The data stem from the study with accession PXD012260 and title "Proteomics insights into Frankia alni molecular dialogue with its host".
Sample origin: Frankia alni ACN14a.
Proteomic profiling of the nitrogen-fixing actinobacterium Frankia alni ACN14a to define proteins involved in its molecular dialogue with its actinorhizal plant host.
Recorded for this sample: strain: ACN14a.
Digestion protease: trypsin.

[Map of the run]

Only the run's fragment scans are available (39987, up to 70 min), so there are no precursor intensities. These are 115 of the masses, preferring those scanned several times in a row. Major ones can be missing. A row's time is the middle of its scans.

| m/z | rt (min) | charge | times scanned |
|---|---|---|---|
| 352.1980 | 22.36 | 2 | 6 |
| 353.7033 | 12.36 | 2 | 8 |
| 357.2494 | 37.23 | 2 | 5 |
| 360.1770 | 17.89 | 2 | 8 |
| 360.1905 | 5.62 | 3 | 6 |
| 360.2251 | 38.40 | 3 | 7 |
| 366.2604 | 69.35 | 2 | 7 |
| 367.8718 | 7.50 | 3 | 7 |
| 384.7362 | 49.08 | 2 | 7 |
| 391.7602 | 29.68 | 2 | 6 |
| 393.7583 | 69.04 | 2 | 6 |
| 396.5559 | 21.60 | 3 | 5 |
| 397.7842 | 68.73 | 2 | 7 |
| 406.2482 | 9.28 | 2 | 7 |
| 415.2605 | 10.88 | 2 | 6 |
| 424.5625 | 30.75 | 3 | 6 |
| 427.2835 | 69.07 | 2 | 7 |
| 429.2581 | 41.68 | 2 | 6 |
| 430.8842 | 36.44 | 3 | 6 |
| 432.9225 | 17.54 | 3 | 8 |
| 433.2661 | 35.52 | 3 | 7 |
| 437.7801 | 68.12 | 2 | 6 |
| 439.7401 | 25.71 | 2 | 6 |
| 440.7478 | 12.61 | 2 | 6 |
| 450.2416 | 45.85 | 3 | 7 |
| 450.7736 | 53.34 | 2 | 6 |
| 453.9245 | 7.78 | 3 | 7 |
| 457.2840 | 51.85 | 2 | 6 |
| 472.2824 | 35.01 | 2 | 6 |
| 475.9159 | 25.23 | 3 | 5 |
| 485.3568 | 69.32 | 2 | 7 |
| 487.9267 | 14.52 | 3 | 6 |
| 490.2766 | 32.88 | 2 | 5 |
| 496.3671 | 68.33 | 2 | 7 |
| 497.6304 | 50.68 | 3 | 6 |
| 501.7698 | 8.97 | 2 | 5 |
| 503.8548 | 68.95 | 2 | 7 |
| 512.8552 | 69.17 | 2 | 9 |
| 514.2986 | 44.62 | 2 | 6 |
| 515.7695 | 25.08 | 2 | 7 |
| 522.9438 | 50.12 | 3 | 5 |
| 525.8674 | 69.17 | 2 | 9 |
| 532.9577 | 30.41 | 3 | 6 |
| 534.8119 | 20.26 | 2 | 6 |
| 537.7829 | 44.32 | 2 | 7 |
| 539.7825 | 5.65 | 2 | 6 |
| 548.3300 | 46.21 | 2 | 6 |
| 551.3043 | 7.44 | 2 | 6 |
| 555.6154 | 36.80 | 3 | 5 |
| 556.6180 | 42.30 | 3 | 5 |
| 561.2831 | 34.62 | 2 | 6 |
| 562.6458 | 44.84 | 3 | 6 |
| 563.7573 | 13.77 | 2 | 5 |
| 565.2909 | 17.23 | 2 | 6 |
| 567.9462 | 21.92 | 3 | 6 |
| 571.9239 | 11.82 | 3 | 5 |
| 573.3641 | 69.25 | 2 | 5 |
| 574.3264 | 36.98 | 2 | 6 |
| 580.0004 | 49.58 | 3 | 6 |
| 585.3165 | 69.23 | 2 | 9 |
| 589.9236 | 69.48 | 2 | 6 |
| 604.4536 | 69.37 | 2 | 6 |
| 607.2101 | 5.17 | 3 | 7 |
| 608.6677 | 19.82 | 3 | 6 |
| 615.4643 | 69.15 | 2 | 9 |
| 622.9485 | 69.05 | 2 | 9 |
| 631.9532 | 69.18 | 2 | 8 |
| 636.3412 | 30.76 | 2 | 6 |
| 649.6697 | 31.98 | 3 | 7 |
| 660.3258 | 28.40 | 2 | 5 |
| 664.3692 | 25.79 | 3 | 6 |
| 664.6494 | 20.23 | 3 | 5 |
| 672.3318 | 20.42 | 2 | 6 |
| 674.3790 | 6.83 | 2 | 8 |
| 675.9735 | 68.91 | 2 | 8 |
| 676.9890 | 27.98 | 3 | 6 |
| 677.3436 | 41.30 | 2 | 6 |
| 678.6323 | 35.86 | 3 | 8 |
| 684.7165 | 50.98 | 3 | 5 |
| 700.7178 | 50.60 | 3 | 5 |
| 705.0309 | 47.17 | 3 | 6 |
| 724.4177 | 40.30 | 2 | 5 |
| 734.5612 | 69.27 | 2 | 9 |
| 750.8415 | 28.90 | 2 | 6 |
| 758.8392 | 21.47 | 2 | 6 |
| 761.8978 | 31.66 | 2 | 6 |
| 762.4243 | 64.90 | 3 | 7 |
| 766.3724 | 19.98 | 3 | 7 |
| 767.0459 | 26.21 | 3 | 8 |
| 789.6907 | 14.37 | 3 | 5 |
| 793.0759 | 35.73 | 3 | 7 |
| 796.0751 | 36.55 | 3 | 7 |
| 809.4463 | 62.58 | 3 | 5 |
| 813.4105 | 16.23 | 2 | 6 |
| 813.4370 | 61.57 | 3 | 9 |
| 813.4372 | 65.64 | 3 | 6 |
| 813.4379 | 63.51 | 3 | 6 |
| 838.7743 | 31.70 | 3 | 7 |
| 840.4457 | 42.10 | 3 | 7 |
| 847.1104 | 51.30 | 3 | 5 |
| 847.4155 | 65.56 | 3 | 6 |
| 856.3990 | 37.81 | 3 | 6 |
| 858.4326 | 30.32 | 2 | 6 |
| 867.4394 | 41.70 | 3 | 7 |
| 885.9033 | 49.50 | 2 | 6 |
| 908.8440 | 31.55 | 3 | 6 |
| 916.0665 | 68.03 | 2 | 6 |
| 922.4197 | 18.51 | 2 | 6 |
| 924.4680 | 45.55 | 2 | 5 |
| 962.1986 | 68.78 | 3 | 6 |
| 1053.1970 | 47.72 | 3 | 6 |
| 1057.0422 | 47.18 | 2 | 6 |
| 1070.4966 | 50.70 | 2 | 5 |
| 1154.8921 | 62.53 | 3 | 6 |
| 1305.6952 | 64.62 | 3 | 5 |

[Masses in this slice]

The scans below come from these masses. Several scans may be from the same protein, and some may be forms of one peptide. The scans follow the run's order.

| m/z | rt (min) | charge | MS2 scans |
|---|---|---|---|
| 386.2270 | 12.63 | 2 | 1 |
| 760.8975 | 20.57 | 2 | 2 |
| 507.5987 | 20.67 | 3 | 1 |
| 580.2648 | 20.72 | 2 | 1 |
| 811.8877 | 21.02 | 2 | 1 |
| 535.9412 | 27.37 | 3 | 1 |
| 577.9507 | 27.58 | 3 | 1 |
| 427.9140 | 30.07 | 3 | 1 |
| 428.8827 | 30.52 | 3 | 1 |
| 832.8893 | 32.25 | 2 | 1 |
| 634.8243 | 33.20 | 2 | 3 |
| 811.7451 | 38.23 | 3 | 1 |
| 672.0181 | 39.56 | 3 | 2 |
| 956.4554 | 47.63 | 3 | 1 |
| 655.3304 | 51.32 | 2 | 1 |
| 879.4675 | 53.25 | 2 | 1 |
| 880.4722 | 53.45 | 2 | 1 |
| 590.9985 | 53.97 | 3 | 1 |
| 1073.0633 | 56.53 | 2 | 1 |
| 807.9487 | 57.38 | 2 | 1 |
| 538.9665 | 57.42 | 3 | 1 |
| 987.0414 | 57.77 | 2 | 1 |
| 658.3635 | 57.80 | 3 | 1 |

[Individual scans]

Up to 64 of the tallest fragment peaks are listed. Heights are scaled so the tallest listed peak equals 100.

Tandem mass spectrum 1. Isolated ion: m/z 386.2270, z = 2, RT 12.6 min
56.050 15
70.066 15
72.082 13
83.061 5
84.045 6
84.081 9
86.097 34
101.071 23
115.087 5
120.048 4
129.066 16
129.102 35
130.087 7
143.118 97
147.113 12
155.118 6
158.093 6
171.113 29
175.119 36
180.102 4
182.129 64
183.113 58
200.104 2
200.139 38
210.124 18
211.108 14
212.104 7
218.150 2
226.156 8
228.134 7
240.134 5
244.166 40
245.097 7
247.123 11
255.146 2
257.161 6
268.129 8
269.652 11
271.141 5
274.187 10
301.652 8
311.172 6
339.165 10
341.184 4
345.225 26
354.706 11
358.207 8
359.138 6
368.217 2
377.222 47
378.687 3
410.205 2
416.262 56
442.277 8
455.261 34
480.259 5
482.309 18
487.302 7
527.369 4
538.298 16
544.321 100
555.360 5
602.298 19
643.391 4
ID: QVGAAAVR 0.99
Annotated peaks: {"y6": 544.321, "y4": 416.262, "precursor-H2O++": 377.222, "a2": 200.139, "y1": 175.119, "y3": 345.225, "a1": 101.071, "b2-H2O": 210.124, "b2-NH3": 211.108, "immonium V": 72.082, "b4-NH3": 339.165, "y2": 274.187, "b3-NH3": 268.129, "y5": 487.302, "b2": 228.134, "immonium Q-NH3": 84.045, "y1-NH3": 158.093, "a3": 257.161, "int GAAA": 271.141, "b6-H2O": 480.259, "y7": 643.391, "int GAA": 200.104, "b5-NH3": 410.205}

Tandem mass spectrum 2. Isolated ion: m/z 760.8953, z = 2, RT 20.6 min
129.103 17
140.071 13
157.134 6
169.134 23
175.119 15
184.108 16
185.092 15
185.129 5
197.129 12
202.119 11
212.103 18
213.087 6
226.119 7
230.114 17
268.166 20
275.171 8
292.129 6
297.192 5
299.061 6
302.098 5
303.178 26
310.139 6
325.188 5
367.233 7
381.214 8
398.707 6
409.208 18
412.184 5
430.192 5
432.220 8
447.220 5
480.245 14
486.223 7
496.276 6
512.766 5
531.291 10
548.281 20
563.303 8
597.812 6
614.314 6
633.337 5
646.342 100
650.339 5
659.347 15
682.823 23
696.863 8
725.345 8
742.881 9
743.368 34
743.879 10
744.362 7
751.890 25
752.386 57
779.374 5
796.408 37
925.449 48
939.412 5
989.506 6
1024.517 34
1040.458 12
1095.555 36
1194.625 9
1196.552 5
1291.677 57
ID: QTPVAVEHQVEQR 0.99
Annotated peaks: {"y11++": 646.342, "precursor-NH3++": 752.386, "y11": 1291.677, "y7": 925.449, "y6": 796.408, "y9": 1095.555, "y8": 1024.517, "y2": 303.178, "precursor-H2O++": 751.890, "int PV-CO": 169.134, "y9++": 548.281, "int PVA": 268.166, "b2-H2O": 212.103, "b4-NH3": 409.208, "b2": 230.114, "y5": 659.347, "y1": 175.119, "b5-NH3": 480.245, "int PV": 197.129, "a2": 202.119, "y4": 531.291, "y10": 1194.625, "y3": 432.220, "y12++": 696.863, "int PVAV": 367.233, "b2-NH3": 213.087, "b3-NH3": 310.139, "y6++": 398.707, "y10++": 597.812, "int PVAVE": 496.276, "y6-NH3": 779.374, "y8++": 512.766, "int PVAVEH": 633.337}

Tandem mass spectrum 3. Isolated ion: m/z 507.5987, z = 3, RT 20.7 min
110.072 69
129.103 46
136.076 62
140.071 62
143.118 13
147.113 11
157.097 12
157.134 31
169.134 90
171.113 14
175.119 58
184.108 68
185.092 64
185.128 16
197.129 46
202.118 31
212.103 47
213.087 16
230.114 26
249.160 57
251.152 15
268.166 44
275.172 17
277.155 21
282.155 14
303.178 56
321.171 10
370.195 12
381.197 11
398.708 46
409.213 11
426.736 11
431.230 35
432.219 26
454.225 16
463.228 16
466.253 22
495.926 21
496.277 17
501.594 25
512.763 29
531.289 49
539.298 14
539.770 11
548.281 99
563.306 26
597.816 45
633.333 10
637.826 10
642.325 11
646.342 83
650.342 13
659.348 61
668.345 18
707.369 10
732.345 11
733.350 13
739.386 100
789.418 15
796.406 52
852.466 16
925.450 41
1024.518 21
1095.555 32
The same neutral mass as scan 2, in a different charge state and at about the same time. Shared peaks include scan 2's y6++, y7, y8, y8++, y9, y9++, y10++ and y11++.
ID: QTPVAVEHQVEQR 0.99
Annotated peaks: {"y9++": 548.281, "int PV-CO": 169.134, "y11++": 646.342, "immonium H": 110.072, "y5": 659.348, "y1": 175.119, "y2": 303.178, "y6": 796.406, "y4": 531.289, "b2-H2O": 212.103, "int PV": 197.129, "y6++": 398.708, "y10++": 597.816, "int PVA": 268.166, "y7": 925.450, "y11+++": 431.230, "y9": 1095.555, "a2": 202.118, "y8++": 512.763, "b2": 230.114, "y3": 432.219, "precursor-H2O+++": 501.594, "y8": 1024.518, "int PVAVE": 496.277, "b2-NH3": 213.087, "y7-H2O++": 454.225, "y7++": 463.228, "int VA": 171.113, "int VA-CO": 143.118, "y9-NH3++": 539.770, "b4-NH3": 409.213, "y5-NH3": 642.325, "y11-NH3++": 637.826, "int PVAVEH": 633.333, "b7-H2O": 707.369, "y5-H2O++": 321.171}

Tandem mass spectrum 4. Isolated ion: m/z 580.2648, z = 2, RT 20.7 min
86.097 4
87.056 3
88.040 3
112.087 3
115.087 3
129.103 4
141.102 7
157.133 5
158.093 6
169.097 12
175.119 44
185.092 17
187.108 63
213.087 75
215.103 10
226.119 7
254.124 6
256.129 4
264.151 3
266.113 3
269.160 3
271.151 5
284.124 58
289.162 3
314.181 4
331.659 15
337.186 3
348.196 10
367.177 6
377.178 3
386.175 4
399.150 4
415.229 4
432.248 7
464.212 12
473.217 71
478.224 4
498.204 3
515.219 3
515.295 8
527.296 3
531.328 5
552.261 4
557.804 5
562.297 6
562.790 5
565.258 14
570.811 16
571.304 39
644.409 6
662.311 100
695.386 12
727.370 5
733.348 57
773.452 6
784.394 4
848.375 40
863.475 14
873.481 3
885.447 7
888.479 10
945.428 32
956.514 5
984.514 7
ID: DVPDAPSTSDR 0.99
Annotated peaks: {"y6": 662.311, "int PD": 213.087, "y9++": 473.217, "a2": 187.108, "int PDA": 284.124, "y7": 733.348, "y1": 175.119, "y8": 848.375, "y9": 945.428, "int PS": 185.092, "y6++": 331.659, "y5": 565.258, "y9-H2O++": 464.212, "int AP": 169.097, "b2": 215.103, "int AP-CO": 141.102, "y7++": 367.177, "y1-NH3": 158.093, "y4": 478.224, "int APS": 256.129, "a1": 88.040, "immonium R-NH3": 112.087, "y3": 377.178}
Likely co-fragmented peptide: NRDELVTGVR, 2+, precursor 579.82. Ions: b2 271.151, b4 515.219, y5 531.328, y6 644.409, b6 727.370, y7 773.452, b8 885.447, y8 888.479, b9 984.514

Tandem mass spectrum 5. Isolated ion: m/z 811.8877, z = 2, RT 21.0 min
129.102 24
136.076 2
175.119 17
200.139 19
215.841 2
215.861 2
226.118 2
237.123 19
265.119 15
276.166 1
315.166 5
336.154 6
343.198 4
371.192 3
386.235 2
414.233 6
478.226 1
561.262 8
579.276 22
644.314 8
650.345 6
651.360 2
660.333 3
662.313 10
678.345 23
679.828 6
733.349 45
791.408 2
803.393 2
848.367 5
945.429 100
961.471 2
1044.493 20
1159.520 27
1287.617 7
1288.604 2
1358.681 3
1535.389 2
Relative to scan 4, the neutral mass is about 463.25 Da heavier. Recurring here: scan 4's y1, y4, y6, y7, y8 and y9. Moved by the same mass: that scan's b2 to 678.345 (b6 here).
ID: TYAKDVPDAPSTSDR 0.99
Annotated peaks: {"y9": 945.429, "y7": 733.349, "y11": 1159.520, "b6": 678.345, "b5": 579.276, "y10": 1044.493, "int AK": 200.139, "a2": 237.123, "y1": 175.119, "b2": 265.119, "y6": 662.313, "y12++": 644.314, "b5-H2O": 561.262, "y12": 1287.617, "int AKDV": 414.233, "y13++": 679.828, "b3": 336.154, "y8": 848.367, "int AKD": 315.166, "int KDV": 343.198, "y13": 1358.681, "b6-H2O": 660.333, "immonium Y": 136.076, "b9": 961.471, "y4": 478.226}

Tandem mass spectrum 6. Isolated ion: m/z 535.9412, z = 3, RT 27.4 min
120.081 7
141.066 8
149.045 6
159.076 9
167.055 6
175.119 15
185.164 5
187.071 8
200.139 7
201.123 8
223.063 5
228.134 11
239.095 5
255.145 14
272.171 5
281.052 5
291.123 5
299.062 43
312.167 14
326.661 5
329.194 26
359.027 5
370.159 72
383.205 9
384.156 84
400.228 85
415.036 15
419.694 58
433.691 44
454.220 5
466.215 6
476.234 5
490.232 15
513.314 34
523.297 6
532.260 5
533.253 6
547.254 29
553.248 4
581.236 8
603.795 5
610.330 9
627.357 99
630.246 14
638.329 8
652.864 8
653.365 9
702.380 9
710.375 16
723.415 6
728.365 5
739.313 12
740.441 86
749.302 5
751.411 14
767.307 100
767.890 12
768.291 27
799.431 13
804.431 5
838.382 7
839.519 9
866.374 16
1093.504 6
ID: ADDGRDHVLNIAGPR 0.99
Annotated peaks: {"b7": 767.307, "y6": 627.357, "y7": 740.441, "y4": 400.228, "b7++": 384.156, "b8++": 433.691, "y5": 513.314, "b10++": 547.254, "y3": 329.194, "b8": 866.374, "y13++": 710.375, "y1": 175.119, "b9++": 490.232, "b6": 630.246, "y2-NH3": 255.145, "y3-NH3": 312.167, "a7": 739.313, "y14++": 767.890, "int LN": 228.134, "y4-NH3": 383.205, "a2": 159.076, "y6-NH3": 610.330, "y12++ isotope": 653.365, "y12++": 652.864, "b2": 187.071, "a8": 838.382, "int LN-CO": 200.139, "b10": 1093.504, "int GRDH": 466.215, "y7-NH3": 723.415, "b11++": 603.795, "b7-H2O": 749.302, "y2": 272.171}

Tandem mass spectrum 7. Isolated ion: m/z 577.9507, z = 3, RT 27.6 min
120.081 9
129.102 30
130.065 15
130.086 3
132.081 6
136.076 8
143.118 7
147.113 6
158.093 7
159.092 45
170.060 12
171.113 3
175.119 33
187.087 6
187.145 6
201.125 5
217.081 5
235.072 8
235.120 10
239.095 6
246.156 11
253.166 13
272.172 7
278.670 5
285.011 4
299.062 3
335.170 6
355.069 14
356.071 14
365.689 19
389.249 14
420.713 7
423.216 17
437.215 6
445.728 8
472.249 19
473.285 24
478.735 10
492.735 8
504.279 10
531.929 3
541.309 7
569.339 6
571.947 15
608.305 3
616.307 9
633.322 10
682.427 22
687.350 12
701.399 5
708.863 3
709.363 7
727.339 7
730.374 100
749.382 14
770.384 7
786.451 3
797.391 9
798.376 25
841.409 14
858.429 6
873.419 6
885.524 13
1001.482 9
ID: no reliable match

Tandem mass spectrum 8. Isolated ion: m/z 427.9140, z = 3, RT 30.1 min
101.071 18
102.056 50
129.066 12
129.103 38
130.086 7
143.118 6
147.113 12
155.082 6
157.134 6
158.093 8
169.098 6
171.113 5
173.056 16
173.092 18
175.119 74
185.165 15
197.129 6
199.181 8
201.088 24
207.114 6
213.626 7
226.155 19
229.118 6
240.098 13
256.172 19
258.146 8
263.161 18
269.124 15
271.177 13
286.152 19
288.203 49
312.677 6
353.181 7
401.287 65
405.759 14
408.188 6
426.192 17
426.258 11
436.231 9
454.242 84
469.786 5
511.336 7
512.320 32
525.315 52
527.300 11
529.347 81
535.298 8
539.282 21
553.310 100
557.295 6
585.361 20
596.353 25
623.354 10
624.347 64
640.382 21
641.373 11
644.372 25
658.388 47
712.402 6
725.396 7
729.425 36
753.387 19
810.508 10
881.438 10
ID: ERPAVAEQLIR 0.99
Annotated peaks: {"b5": 553.310, "b4": 454.242, "y4": 529.347, "y1": 175.119, "y3": 401.287, "b6": 624.347, "a5": 525.315, "a1": 102.056, "y2": 288.203, "y5": 658.388, "y6": 729.425, "y4-NH3": 512.320, "a6": 596.353, "int AE": 201.088, "y5-H2O": 640.382, "b7": 753.387, "b2": 286.152, "immonium Q": 101.071, "int AE-CO": 173.092, "b2-NH3": 269.124, "y2-NH3": 271.177, "b4-H2O": 436.231, "y1-NH3": 158.093, "b5-H2O": 535.298, "a7": 725.396, "y4-H2O": 511.336, "int AV-CO": 143.118, "int PA": 169.098, "y6-NH3": 712.402, "b6++": 312.677, "int AV": 171.113}

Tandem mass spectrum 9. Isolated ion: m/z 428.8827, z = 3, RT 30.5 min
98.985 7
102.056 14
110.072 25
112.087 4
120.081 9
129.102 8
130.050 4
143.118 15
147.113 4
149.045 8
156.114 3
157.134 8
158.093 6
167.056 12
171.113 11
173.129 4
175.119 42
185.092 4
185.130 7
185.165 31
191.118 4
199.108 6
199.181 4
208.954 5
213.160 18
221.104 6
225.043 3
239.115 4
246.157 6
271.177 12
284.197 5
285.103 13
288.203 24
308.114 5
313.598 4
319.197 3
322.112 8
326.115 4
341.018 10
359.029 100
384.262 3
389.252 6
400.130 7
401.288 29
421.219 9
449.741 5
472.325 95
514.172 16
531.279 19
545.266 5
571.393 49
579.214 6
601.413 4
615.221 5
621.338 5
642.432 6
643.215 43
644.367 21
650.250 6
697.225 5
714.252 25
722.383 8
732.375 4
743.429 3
ID: M(ox)HDNEAVALLR 0.99
Annotated peaks: {"y4": 472.325, "y5": 571.393, "b5": 643.215, "y1": 175.119, "y3": 401.288, "immonium H": 110.072, "b6": 714.252, "y2": 288.203, "b4": 514.172, "int AV-CO": 143.118, "immonium E": 102.056, "b2": 285.103, "y2-NH3": 271.177, "int AV": 171.113, "int AL-CO": 157.134, "b5++": 322.112, "int AL": 185.130, "b3": 400.130, "y6": 642.432, "b5-CH4SO": 579.214, "b2-CH4SO": 221.104, "b6-CH4SO": 650.250, "y1-NH3": 158.093, "b6-NH3": 697.225, "a5": 615.221, "int VAL": 284.197, "b5-NH3++": 313.598, "immonium R-NH3": 112.087, "y3-NH3": 384.262}

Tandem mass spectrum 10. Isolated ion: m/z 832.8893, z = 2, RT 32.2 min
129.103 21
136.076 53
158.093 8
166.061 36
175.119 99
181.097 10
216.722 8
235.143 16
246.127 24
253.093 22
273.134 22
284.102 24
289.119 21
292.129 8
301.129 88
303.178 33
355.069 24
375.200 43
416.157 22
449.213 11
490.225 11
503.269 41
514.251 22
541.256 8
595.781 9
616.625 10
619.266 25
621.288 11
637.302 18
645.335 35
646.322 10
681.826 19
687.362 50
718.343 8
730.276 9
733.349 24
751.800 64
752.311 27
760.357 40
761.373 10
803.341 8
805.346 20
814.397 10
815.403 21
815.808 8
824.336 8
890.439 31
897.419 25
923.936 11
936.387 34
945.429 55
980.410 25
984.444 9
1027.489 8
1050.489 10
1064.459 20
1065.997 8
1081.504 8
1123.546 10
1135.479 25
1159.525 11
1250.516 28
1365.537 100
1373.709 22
Compared with scan 5, the neutral mass is about 42.00 Da heavier. The peaks in common include that scan's y1, y7, y9 and y11. Shifted by that mass: that scan's b5 to 621.288.
ID: (ac)-TYAKDVPDAPSTSDR 0.90
Annotated peaks: {"y1": 175.119, "y9": 945.429, "immonium Y": 136.076, "y7": 733.349, "b2-H2O": 289.119, "b5": 621.288, "y11": 1159.525, "y1-NH3": 158.093}
Likely co-fragmented peptide: YHDDAQMWEDAER, 2+, precursor 833.33. Ions: b2 301.129, y3 375.200, b3 416.157, y4 490.225, y5 619.266, b6 730.276, y6 805.346, y7 936.387, y9 1135.479, y10 1250.516, y11 1365.537

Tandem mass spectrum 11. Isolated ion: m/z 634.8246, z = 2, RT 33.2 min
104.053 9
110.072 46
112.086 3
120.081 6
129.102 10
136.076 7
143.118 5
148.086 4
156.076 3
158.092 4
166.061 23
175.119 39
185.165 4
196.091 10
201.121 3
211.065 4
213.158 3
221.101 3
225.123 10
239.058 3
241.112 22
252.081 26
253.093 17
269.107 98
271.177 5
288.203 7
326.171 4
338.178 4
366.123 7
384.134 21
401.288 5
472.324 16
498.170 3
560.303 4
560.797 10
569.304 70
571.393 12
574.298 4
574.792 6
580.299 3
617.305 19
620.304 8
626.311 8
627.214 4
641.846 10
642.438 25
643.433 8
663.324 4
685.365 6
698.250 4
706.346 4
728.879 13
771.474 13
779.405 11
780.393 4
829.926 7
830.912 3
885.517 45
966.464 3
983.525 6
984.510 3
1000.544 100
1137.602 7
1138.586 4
Against scan 9, the neutral mass is about 15.99 Da lighter. The peaks in common include scan 9's y1, y2, y3, y4 and y5. Shifted by that mass: that scan's b2 to 269.107, b3 to 384.134, b5 to 627.214, b6 to 698.250.
ID: MHDNEAVALLR 0.99
Annotated peaks: {"y9": 1000.544, "b2": 269.107, "y10++": 569.304, "immonium H": 110.072, "y8": 885.517, "y1": 175.119, "a2": 241.112, "b3": 384.134, "int HD": 253.093, "y4": 472.324, "y7": 771.474, "y5": 571.393, "y10-NH3++": 560.797, "immonium M": 104.053, "precursor-NH3++": 626.311, "y2": 288.203, "y10": 1137.602, "b3-H2O": 366.123, "y9-NH3": 983.525, "y2-NH3": 271.177, "y3": 401.288, "b6": 698.250, "y10-H2O++": 560.303, "b5": 627.214, "y1-NH3": 158.092, "immonium R-NH3": 112.086}

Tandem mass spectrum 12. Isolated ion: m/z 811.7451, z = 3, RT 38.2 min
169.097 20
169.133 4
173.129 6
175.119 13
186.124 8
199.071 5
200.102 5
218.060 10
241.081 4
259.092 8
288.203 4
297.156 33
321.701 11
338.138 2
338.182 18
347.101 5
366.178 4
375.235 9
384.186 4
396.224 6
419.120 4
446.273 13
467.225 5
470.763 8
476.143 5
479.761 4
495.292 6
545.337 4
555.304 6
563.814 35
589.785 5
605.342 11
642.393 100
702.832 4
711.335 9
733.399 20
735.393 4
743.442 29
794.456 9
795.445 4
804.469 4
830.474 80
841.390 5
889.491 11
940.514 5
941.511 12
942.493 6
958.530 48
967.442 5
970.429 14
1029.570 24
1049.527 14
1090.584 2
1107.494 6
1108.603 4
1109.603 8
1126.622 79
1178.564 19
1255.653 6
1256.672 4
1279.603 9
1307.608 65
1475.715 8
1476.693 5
ID: TVHPGIQVGC(cam)EEPAQSTPVASLR 0.99
Annotated peaks: {"y6": 642.393, "y8": 830.474, "y11": 1126.622, "b12": 1307.608, "y9": 958.530, "y11++": 563.814, "int PAQ": 297.156, "y7": 743.442, "y10": 1029.570, "int PA": 169.097, "b7": 733.399, "b11": 1178.564, "b3": 338.182, "b10": 1049.527, "y4": 446.273, "y1": 175.119, "y9-NH3": 941.511, "b9": 889.491, "b6": 605.342, "y6++": 321.701, "int GC(cam)": 218.060, "y3": 375.235, "a12": 1279.603, "y11-NH3": 1109.603, "int EE": 259.092, "y9-H2O++": 470.763, "a2": 173.129, "int PGIQ": 396.224, "int PGIQV": 495.292, "y11-NH3++": 555.304, "int AQ": 200.102, "b11++": 589.785, "int GC(cam)E": 347.101, "y9-H2O": 940.514, "int GC(cam)EE": 476.143, "y5": 545.337, "int C(cam)EE": 419.120, "y11-H2O": 1108.603, "int EE-H2O": 241.081, "b13++": 702.832, "int PAQS": 384.186, "y2": 288.203}

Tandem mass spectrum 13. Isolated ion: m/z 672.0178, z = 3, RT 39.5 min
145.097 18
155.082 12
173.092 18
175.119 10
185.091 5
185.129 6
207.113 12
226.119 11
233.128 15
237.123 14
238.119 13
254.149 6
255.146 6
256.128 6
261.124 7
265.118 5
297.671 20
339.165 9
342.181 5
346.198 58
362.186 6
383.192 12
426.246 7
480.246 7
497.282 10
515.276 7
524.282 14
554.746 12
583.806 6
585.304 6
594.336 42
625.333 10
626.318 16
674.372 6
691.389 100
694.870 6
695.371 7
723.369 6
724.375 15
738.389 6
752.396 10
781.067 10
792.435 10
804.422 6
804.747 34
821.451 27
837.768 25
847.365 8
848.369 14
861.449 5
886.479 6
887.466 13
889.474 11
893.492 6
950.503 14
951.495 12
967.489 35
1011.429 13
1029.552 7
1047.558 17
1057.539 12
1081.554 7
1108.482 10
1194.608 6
ID: DKPGVEPPFPGTTPPAGPPR 0.99
Annotated peaks: {"y7": 691.389, "y7++": 346.198, "y6": 594.336, "b9": 967.489, "y6++": 297.671, "y11": 1047.558, "b6": 626.318, "y10": 950.503, "y11++": 524.282, "int PGT-H2O": 238.119, "int PG": 155.082, "int PGVE": 383.192, "b2-H2O": 226.119, "y1": 175.119, "y5": 497.282, "y8": 792.435, "a7": 695.371, "y11-H2O": 1029.552, "b5-NH3": 480.246, "y4": 426.246, "y11-H2O++": 515.276, "y9": 893.492, "int PGV": 254.149, "b7": 723.369, "y14++": 694.870, "int PGT": 256.128, "y2-NH3": 255.146, "b7++": 362.186, "int PPF": 342.181}

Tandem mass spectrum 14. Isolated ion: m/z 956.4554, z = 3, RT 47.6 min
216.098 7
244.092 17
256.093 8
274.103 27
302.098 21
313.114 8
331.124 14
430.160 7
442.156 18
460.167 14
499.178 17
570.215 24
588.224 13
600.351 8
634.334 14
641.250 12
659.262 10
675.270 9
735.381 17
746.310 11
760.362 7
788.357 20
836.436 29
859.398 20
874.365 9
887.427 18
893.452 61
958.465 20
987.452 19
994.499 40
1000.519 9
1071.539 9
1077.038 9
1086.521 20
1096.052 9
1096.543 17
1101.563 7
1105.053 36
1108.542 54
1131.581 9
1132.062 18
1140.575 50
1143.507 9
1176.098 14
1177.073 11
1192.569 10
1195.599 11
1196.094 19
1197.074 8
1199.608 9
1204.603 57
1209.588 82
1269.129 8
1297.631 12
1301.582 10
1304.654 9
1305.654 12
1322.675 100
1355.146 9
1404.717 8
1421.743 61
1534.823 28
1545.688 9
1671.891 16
ID: SADGEGAAGSTYEHLVLTNTGTTSC(cam)VLR 0.99
Annotated peaks: {"y12": 1322.675, "y11": 1209.588, "y8": 893.452, "y13": 1421.743, "y23++": 1204.603, "y10": 1108.542, "y21++": 1140.575, "y9": 994.499, "y20++": 1105.053, "y7": 836.436, "y14": 1534.823, "b3": 274.103, "b7-H2O": 570.215, "int DGE": 302.098, "y23-NH3++": 1196.094, "y21-NH3++": 1132.062, "b5-H2O": 442.156, "b6-H2O": 499.178, "y6": 735.381, "y20-NH3++": 1096.543, "int ADG": 244.092, "y15": 1671.891, "b4": 331.124, "y22++": 1176.098, "y5": 634.334, "b5": 460.167, "b7": 588.224, "y25++": 1297.631, "y12-NH3": 1305.654, "b8-H2O": 641.250, "y23-H2O++": 1195.599, "y11-NH3": 1192.569, "b8": 659.262, "y21-H2O++": 1131.581, "y26++": 1355.146, "b16": 1545.688, "y20-H2O++": 1096.052, "y12-H2O": 1304.654, "b4-H2O": 313.114, "y24++": 1269.129, "b3-H2O": 256.093, "y13-NH3": 1404.717, "int TN": 216.098}

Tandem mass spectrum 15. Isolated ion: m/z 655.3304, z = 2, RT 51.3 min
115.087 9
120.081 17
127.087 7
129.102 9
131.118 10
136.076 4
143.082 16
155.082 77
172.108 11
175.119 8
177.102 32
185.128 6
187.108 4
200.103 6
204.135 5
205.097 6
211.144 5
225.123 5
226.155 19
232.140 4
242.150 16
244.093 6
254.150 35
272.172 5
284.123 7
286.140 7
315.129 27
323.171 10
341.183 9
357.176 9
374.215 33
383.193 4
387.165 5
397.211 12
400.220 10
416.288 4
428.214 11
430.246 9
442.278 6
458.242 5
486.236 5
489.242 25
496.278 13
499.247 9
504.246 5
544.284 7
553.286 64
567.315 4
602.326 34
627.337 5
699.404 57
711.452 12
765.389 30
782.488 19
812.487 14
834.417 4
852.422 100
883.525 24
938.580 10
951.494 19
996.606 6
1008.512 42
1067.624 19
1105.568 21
ID: GFPGVSYLDAAGR 0.99
Annotated peaks: {"y8": 852.422, "int PG": 155.082, "y11++": 553.286, "y10": 1008.512, "int PGV": 254.150, "y6": 602.326, "y4": 374.215, "a2": 177.102, "y7": 765.389, "y5": 489.242, "y11": 1105.568, "y9": 951.494, "immonium F": 120.081, "int PGVS": 341.183, "a5": 430.246, "y1": 175.119, "int PG-CO": 127.087, "y11-H2O++": 544.284, "b2": 205.097, "b5": 458.242, "int PGVSY": 504.246, "int VS": 187.108, "y8-H2O": 834.417, "immonium Y": 136.076, "y2": 232.140}
Likely co-fragmented peptide: AAGDIAIPADLVGK, 2+, precursor 655.87. Ions: b2 143.082, b3 200.103, y2 204.135, b4 315.129, y4 416.288, b5 428.214, y7 699.404, y8 812.487, y9 883.525, y10 996.606

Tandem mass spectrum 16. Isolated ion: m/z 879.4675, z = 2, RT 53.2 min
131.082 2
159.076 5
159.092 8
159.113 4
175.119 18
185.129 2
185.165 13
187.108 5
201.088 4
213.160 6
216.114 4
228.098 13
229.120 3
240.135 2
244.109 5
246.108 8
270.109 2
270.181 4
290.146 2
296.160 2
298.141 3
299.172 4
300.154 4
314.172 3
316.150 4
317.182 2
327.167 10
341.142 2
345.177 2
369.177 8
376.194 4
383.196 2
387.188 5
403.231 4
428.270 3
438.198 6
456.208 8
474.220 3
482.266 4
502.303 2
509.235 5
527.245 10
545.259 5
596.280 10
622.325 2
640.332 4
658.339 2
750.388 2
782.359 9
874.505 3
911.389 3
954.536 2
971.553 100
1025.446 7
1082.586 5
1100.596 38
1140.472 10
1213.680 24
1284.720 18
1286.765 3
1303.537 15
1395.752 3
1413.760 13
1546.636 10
ID: SASVEALEPSTALVLDR 0.99
Annotated peaks: {"y9": 971.553, "y10": 1100.596, "y11": 1213.680, "y12": 1284.720, "y1": 175.119, "b3-H2O": 228.098, "y13": 1413.760, "b4-H2O": 327.167, "b6-H2O": 527.245, "b3": 246.108, "b5-H2O": 456.208, "b2": 159.076, "int ASVE": 387.188, "b6": 545.259, "y10-H2O": 1082.586, "int SV": 187.108, "int SV-CO": 159.113, "int SVE": 316.150, "y3": 403.231, "int EA": 201.088, "int VEA": 300.154, "b7-H2O": 640.332, "int EAL": 314.172, "b5": 474.220, "int VE": 229.120, "int SVE-H2O": 298.141, "y8": 874.505, "y13-H2O": 1395.752, "b4": 345.177, "y4": 502.303, "y2": 290.146, "a2": 131.082, "int AL": 185.129, "int EAL-H2O": 296.160, "a4": 317.182, "b7": 658.339}
Likely co-fragmented peptide: IVGWYDNEWGYSNR, 2+, precursor 879.90. Ions: b2 213.160, b3 270.181, y3 376.194, y5 596.280, y6 782.359, y8 1025.446, y9 1140.472, y10 1303.537, y12 1546.636

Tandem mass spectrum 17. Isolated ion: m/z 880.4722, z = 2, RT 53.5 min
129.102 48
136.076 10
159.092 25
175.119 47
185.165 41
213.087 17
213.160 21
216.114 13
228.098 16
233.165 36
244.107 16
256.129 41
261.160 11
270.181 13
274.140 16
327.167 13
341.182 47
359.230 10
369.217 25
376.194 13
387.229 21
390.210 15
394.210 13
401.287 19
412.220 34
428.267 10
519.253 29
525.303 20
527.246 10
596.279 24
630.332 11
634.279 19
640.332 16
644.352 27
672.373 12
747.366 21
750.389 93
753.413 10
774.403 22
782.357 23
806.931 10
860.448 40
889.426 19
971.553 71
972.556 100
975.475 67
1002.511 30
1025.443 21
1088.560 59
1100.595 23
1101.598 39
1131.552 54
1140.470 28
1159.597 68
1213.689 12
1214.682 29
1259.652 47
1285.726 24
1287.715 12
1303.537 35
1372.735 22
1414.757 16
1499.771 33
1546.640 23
ID: ATTLLKELDEEDLLR isolated at M+1 0.90
Annotated peaks: {"y9": 1131.552, "y1": 175.119, "y10": 1259.652, "b3-H2O": 256.129, "y8": 1002.511, "b4-H2O": 369.217, "y11": 1372.735, "y6": 774.403, "b4": 387.229, "y7": 889.426, "y3": 401.287, "b3": 274.140, "y10++": 630.332, "a4": 359.230}
Likely co-fragmented peptide: FLPDKAIDLIDEAGSR, 2+, precursor 880.46. Ions: b2 261.160, y4 390.210, y5 519.253, y6 634.279, b6 672.373, y7 747.366, y8 860.448, y9 975.475, y10 1088.560, y11 1159.597, y14 1499.771

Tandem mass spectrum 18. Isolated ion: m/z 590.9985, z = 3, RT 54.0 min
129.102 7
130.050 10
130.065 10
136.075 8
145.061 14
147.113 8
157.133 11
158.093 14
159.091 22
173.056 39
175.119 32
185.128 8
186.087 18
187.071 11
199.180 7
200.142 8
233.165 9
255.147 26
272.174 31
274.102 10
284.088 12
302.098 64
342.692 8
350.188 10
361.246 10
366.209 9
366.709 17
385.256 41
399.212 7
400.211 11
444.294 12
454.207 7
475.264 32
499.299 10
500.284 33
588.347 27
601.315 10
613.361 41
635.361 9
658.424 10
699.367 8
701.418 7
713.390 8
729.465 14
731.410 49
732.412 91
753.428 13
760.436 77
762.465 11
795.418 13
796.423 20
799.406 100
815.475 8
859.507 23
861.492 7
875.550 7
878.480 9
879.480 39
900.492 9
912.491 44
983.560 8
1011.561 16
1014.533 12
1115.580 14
ID: RLTGANADLVFLDLPR 0.99
Annotated peaks: {"b8": 799.406, "y6": 760.436, "b9": 912.491, "y3": 385.256, "y4": 500.284, "y1": 175.119, "y2": 272.174, "y2-NH3": 255.147, "y7": 859.507, "b10": 1011.561, "y1-NH3": 158.093, "b8++": 400.211, "b5": 499.299, "b7++": 342.692, "a10": 983.560}
Likely co-fragmented peptide: WLGGMLTNFSTVYKR, 3+, precursor 591.64. Ions: y6 753.428, y7 900.492, y8 1014.533, y9 1115.580

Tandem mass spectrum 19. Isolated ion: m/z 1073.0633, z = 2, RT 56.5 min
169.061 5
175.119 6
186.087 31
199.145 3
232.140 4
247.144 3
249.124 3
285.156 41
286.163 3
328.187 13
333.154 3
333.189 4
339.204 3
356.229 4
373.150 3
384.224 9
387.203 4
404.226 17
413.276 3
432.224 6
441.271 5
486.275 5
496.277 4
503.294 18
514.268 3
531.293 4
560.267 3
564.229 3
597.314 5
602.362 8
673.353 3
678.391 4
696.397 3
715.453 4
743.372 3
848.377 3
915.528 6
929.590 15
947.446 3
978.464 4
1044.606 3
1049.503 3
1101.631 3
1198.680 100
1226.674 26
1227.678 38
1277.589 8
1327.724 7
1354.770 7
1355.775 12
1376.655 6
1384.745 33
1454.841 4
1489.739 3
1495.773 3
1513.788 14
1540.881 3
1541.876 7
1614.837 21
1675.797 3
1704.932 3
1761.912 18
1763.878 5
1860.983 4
ID: GQVVFTEGEPGDTLLVVATGR 0.99
Annotated peaks: {"y12": 1198.680, "b3": 285.156, "y14": 1384.745, "b2": 186.087, "y16": 1614.837, "y17": 1761.912, "y5": 503.294, "y4": 404.226, "y15": 1513.788, "b4": 384.224, "y6": 602.362, "y13": 1327.724, "y1": 175.119, "b2-NH3": 169.061, "y3": 333.189, "y4-NH3": 387.203, "a4": 356.229, "y7": 715.453, "y2": 232.140, "y18": 1860.983, "b5": 531.293, "y11": 1101.631, "int VV": 199.145, "y15-H2O": 1495.773, "b7-H2O": 743.372, "b9": 947.446, "b5-NH3": 514.268, "int FT": 249.124, "y10": 1044.606, "int VF": 247.144}

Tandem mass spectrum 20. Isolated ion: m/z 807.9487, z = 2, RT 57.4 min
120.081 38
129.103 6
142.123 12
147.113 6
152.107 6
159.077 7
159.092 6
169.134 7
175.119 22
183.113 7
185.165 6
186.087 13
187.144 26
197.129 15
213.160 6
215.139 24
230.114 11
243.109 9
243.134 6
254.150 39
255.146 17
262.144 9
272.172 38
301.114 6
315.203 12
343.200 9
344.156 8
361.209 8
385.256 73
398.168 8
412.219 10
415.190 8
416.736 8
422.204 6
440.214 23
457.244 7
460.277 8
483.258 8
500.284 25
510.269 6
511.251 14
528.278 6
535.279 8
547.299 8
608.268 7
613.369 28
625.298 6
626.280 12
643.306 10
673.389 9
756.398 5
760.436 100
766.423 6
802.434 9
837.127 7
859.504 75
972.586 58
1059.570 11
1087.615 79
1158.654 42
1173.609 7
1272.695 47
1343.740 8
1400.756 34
Relative to scan 18, this peptide measures about 156.09 Da lighter. The peaks in common include that scan's y1, y2, y3, y4, y6 and y7. Moved by the same mass: that scan's b5 to 343.200 (b4 here), b8 to 643.306 (b7 here).
ID: LTGANADLVFLDLPR 0.99
Annotated peaks: {"y6": 760.436, "y9": 1087.615, "y7": 859.504, "y3": 385.256, "y8": 972.586, "y11": 1272.695, "y10": 1158.654, "b3-H2O": 254.150, "immonium F": 120.081, "y2": 272.172, "y13": 1400.756, "y5": 613.369, "a2": 187.144, "y4": 500.284, "b2": 215.139, "b5-NH3": 440.214, "y1": 175.119, "y2-NH3": 255.146, "b2-H2O": 197.129, "b6-NH3": 511.251, "int AN": 186.087, "b7-NH3": 626.280, "a4": 315.203, "int TGA": 230.114, "b7": 643.306, "b4": 343.200, "int GAN": 243.109, "y4-NH3": 483.258, "int TGAN": 344.156, "int TG": 159.077, "b5": 457.244, "b6-H2O": 510.269, "b7-H2O": 625.298, "int LV": 213.160, "int NAD": 301.114, "b6": 528.278, "int LV-CO": 185.165}

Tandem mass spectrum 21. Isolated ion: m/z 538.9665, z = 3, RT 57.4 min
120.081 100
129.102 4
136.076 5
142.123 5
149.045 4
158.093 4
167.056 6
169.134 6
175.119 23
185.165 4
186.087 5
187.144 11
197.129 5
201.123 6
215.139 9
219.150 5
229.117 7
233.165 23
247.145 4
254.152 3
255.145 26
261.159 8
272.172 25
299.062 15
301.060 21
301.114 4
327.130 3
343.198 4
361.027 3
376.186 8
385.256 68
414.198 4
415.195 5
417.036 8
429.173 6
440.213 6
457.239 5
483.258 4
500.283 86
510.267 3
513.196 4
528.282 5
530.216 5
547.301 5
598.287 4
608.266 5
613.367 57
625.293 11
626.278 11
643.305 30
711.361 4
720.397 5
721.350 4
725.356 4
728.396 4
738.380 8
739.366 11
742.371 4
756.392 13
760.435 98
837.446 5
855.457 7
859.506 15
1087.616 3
The same neutral mass as scan 20, in a different charge state and at about the same time. Recurring here: scan 20's y1, y2, y3, y4, y5, y6, y7 and y9.
ID: LTGANADLVFLDLPR 0.99
Annotated peaks: {"immonium F": 120.081, "y6": 760.435, "y4": 500.283, "y3": 385.256, "y5": 613.367, "b7": 643.305, "y2-NH3": 255.145, "y2": 272.172, "y1": 175.119, "int FL-CO": 233.165, "y7": 859.506, "b8": 756.392, "b8-NH3": 739.366, "b7-NH3": 626.278, "a2": 187.144, "b7-H2O": 625.293, "b2": 215.139, "int FLD": 376.186, "b8-H2O": 738.380, "int FL": 261.159, "int DL": 229.117, "b9": 855.457, "int DL-CO": 201.123, "b5-NH3": 440.213, "int AN": 186.087, "b2-H2O": 197.129, "int VF-CO": 219.150, "b6": 528.282, "b5": 457.239, "b9-H2O": 837.446, "a8": 728.396, "y4-NH3": 483.258, "int VF": 247.145, "int NAD": 301.114, "y1-NH3": 158.093, "b4": 343.198, "int NADL": 414.198, "b6-H2O": 510.267, "y9": 1087.616, "b3-H2O": 254.152}

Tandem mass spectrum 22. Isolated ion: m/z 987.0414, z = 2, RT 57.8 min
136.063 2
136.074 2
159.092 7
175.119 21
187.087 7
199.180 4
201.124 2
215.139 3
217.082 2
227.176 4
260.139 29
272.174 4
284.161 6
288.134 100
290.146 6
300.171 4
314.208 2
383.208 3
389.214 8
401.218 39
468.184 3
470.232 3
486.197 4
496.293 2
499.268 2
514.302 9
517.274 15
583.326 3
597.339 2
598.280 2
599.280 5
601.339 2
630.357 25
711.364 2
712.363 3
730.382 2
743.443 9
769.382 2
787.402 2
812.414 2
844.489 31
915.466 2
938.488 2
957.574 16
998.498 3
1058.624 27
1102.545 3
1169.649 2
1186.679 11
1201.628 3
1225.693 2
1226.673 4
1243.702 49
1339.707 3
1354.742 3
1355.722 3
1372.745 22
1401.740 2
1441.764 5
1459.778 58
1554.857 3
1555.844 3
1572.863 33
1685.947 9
ID: TWILSEGQTITILQVDR 0.99
Annotated peaks: {"b2": 288.134, "y13": 1459.778, "y11": 1243.702, "b3": 401.218, "y14": 1572.863, "y7": 844.489, "a2": 260.139, "y9": 1058.624, "y5": 630.357, "y12": 1372.745, "y1": 175.119, "y8": 957.574, "y4": 517.274, "y10": 1186.679, "y15": 1685.947, "y6": 743.443, "b4": 514.302, "y3": 389.214, "immonium W": 159.092, "y2": 290.146, "y13-H2O": 1441.764, "y11-NH3": 1226.673, "int IL-CO": 199.180, "int IL": 227.176, "int WI-CO": 272.174, "int WI": 300.171, "y14-NH3": 1555.844, "b3-H2O": 383.208, "y14-H2O": 1554.857, "b6-H2O": 712.363, "y12-H2O": 1354.742, "y12-NH3": 1355.722, "int TI": 215.139, "b9-H2O": 998.498, "b5-H2O": 583.326, "y10-NH3": 1169.649, "int LS": 201.124, "y11-H2O": 1225.693, "b5": 601.339, "b4-H2O": 496.293, "int ILS": 314.208, "int SE": 217.082, "b7": 787.402, "b8": 915.466, "y4-H2O": 499.268, "b7-H2O": 769.382, "b6": 730.382}

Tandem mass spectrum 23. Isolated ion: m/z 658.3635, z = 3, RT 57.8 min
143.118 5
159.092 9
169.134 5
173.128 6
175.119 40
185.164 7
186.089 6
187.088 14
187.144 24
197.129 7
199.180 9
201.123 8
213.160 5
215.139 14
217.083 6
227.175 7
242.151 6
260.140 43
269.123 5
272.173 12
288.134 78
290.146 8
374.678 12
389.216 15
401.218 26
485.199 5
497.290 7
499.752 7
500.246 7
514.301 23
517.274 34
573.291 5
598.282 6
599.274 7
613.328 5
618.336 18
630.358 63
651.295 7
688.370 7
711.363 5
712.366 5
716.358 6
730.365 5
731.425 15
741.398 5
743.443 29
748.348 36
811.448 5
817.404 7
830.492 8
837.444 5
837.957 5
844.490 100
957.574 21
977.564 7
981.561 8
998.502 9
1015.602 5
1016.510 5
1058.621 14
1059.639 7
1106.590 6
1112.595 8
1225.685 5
The same neutral mass as scan 22, at another charge and at about the same time. Shared peaks include that scan's y2, y3, y4, y5, y6, y7, y8 and y9.
ID: TWILSEGQTITILQVDR 0.99
Annotated peaks: {"y7": 844.490, "b2": 288.134, "y5": 630.358, "a2": 260.140, "y1": 175.119, "y4": 517.274, "y6": 743.443, "b3": 401.218, "int TI-CO": 187.144, "b4": 514.301, "y8": 957.574, "y3": 389.216, "y9": 1058.621, "int TI": 215.139, "immonium W": 159.092, "b9-H2O": 998.502, "int IL-CO": 199.180, "y2": 290.146, "int LS": 201.123, "int TI-H2O": 197.129, "int IL": 227.175, "y4-NH3": 500.246, "int GQ": 186.089, "int LQ": 242.151, "int LS-CO": 173.128, "int SE": 217.083, "b9": 1016.510, "y5-NH3": 613.328, "b6-H2O": 712.366, "y11-H2O": 1225.685}

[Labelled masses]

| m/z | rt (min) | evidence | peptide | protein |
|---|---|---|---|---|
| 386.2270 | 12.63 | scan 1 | QVGAAAVR | DUF4232 domain-containing protein (Q0RG12) |
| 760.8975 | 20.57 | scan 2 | QTPVAVEHQVEQR | Uncharacterized protein (Q0RDJ8) |
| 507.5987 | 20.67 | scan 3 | QTPVAVEHQVEQR | Uncharacterized protein (Q0RDJ8) |
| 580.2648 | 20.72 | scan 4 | DVPDAPSTSDR | Uncharacterized protein (Q0RDJ8) |
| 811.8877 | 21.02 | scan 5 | TYAKDVPDAPSTSDR | Uncharacterized protein (Q0RDJ8) |
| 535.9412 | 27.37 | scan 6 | ADDGRDHVLNIAGPR | Uncharacterized protein (Q0RDJ8) |
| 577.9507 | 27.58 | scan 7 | unlabelled | - |
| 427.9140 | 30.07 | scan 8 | ERPAVAEQLIR | Uncharacterized protein (Q0RDJ8) |
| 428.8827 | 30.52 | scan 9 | M(ox)HDNEAVALLR | Uncharacterized protein (Q0RDJ8) |
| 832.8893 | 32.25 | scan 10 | (ac)-TYAKDVPDAPSTSDR | Uncharacterized protein (Q0RDJ8) |
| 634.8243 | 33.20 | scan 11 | MHDNEAVALLR | Uncharacterized protein (Q0RDJ8) |
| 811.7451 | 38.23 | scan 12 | TVHPGIQVGC(cam)EEPAQSTPVASLR | DUF4232 domain-containing protein (Q0RG12) |
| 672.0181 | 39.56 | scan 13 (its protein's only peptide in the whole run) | DKPGVEPPFPGTTPPAGPPR | TIR domain-containing protein (Q0RGM6) (rests on one peptide) |
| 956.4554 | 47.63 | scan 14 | SADGEGAAGSTYEHLVLTNTGTTSC(cam)VLR | DUF4232 domain-containing protein (Q0RG12) |
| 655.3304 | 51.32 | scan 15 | GFPGVSYLDAAGR | DUF4232 domain-containing protein (Q0RG12) |
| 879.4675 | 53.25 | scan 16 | SASVEALEPSTALVLDR | Uncharacterized protein (Q0RDJ8) |
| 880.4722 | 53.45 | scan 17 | ATTLLKELDEEDLLR isolated at M+1 | Uncharacterized protein (Q0RDJ8) |
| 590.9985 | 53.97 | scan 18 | RLTGANADLVFLDLPR | Uncharacterized protein (Q0RDJ8) |
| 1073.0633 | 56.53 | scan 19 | GQVVFTEGEPGDTLLVVATGR | Uncharacterized protein (Q0RDJ8) |
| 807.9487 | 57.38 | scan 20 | LTGANADLVFLDLPR | Uncharacterized protein (Q0RDJ8) |
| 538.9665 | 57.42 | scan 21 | LTGANADLVFLDLPR | Uncharacterized protein (Q0RDJ8) |
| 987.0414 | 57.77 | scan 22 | TWILSEGQTITILQVDR | Uncharacterized protein (Q0RDJ8) |
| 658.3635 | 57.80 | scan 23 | TWILSEGQTITILQVDR | Uncharacterized protein (Q0RDJ8) |

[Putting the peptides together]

- Scans 1, 12, 14 and 15: 4 peptides of DUF4232 domain-containing protein (FRAAL4936, Q0RG12). These scans cover residues 3-51 and 73-95 of its 130 residues.
- Scans 2, 3, 4, 5, 6, 8, 9, 10, 11, 16, 17, 18, 19, 20, 21, 22 and 23: 12 peptides of Uncharacterized protein (FRAAL5839, Q0RDJ8). These scans cover residues 2-29, 35-60, 73-93, 100-114, 129-145, 154-164, 172-187 and 236-252 of its 259 residues.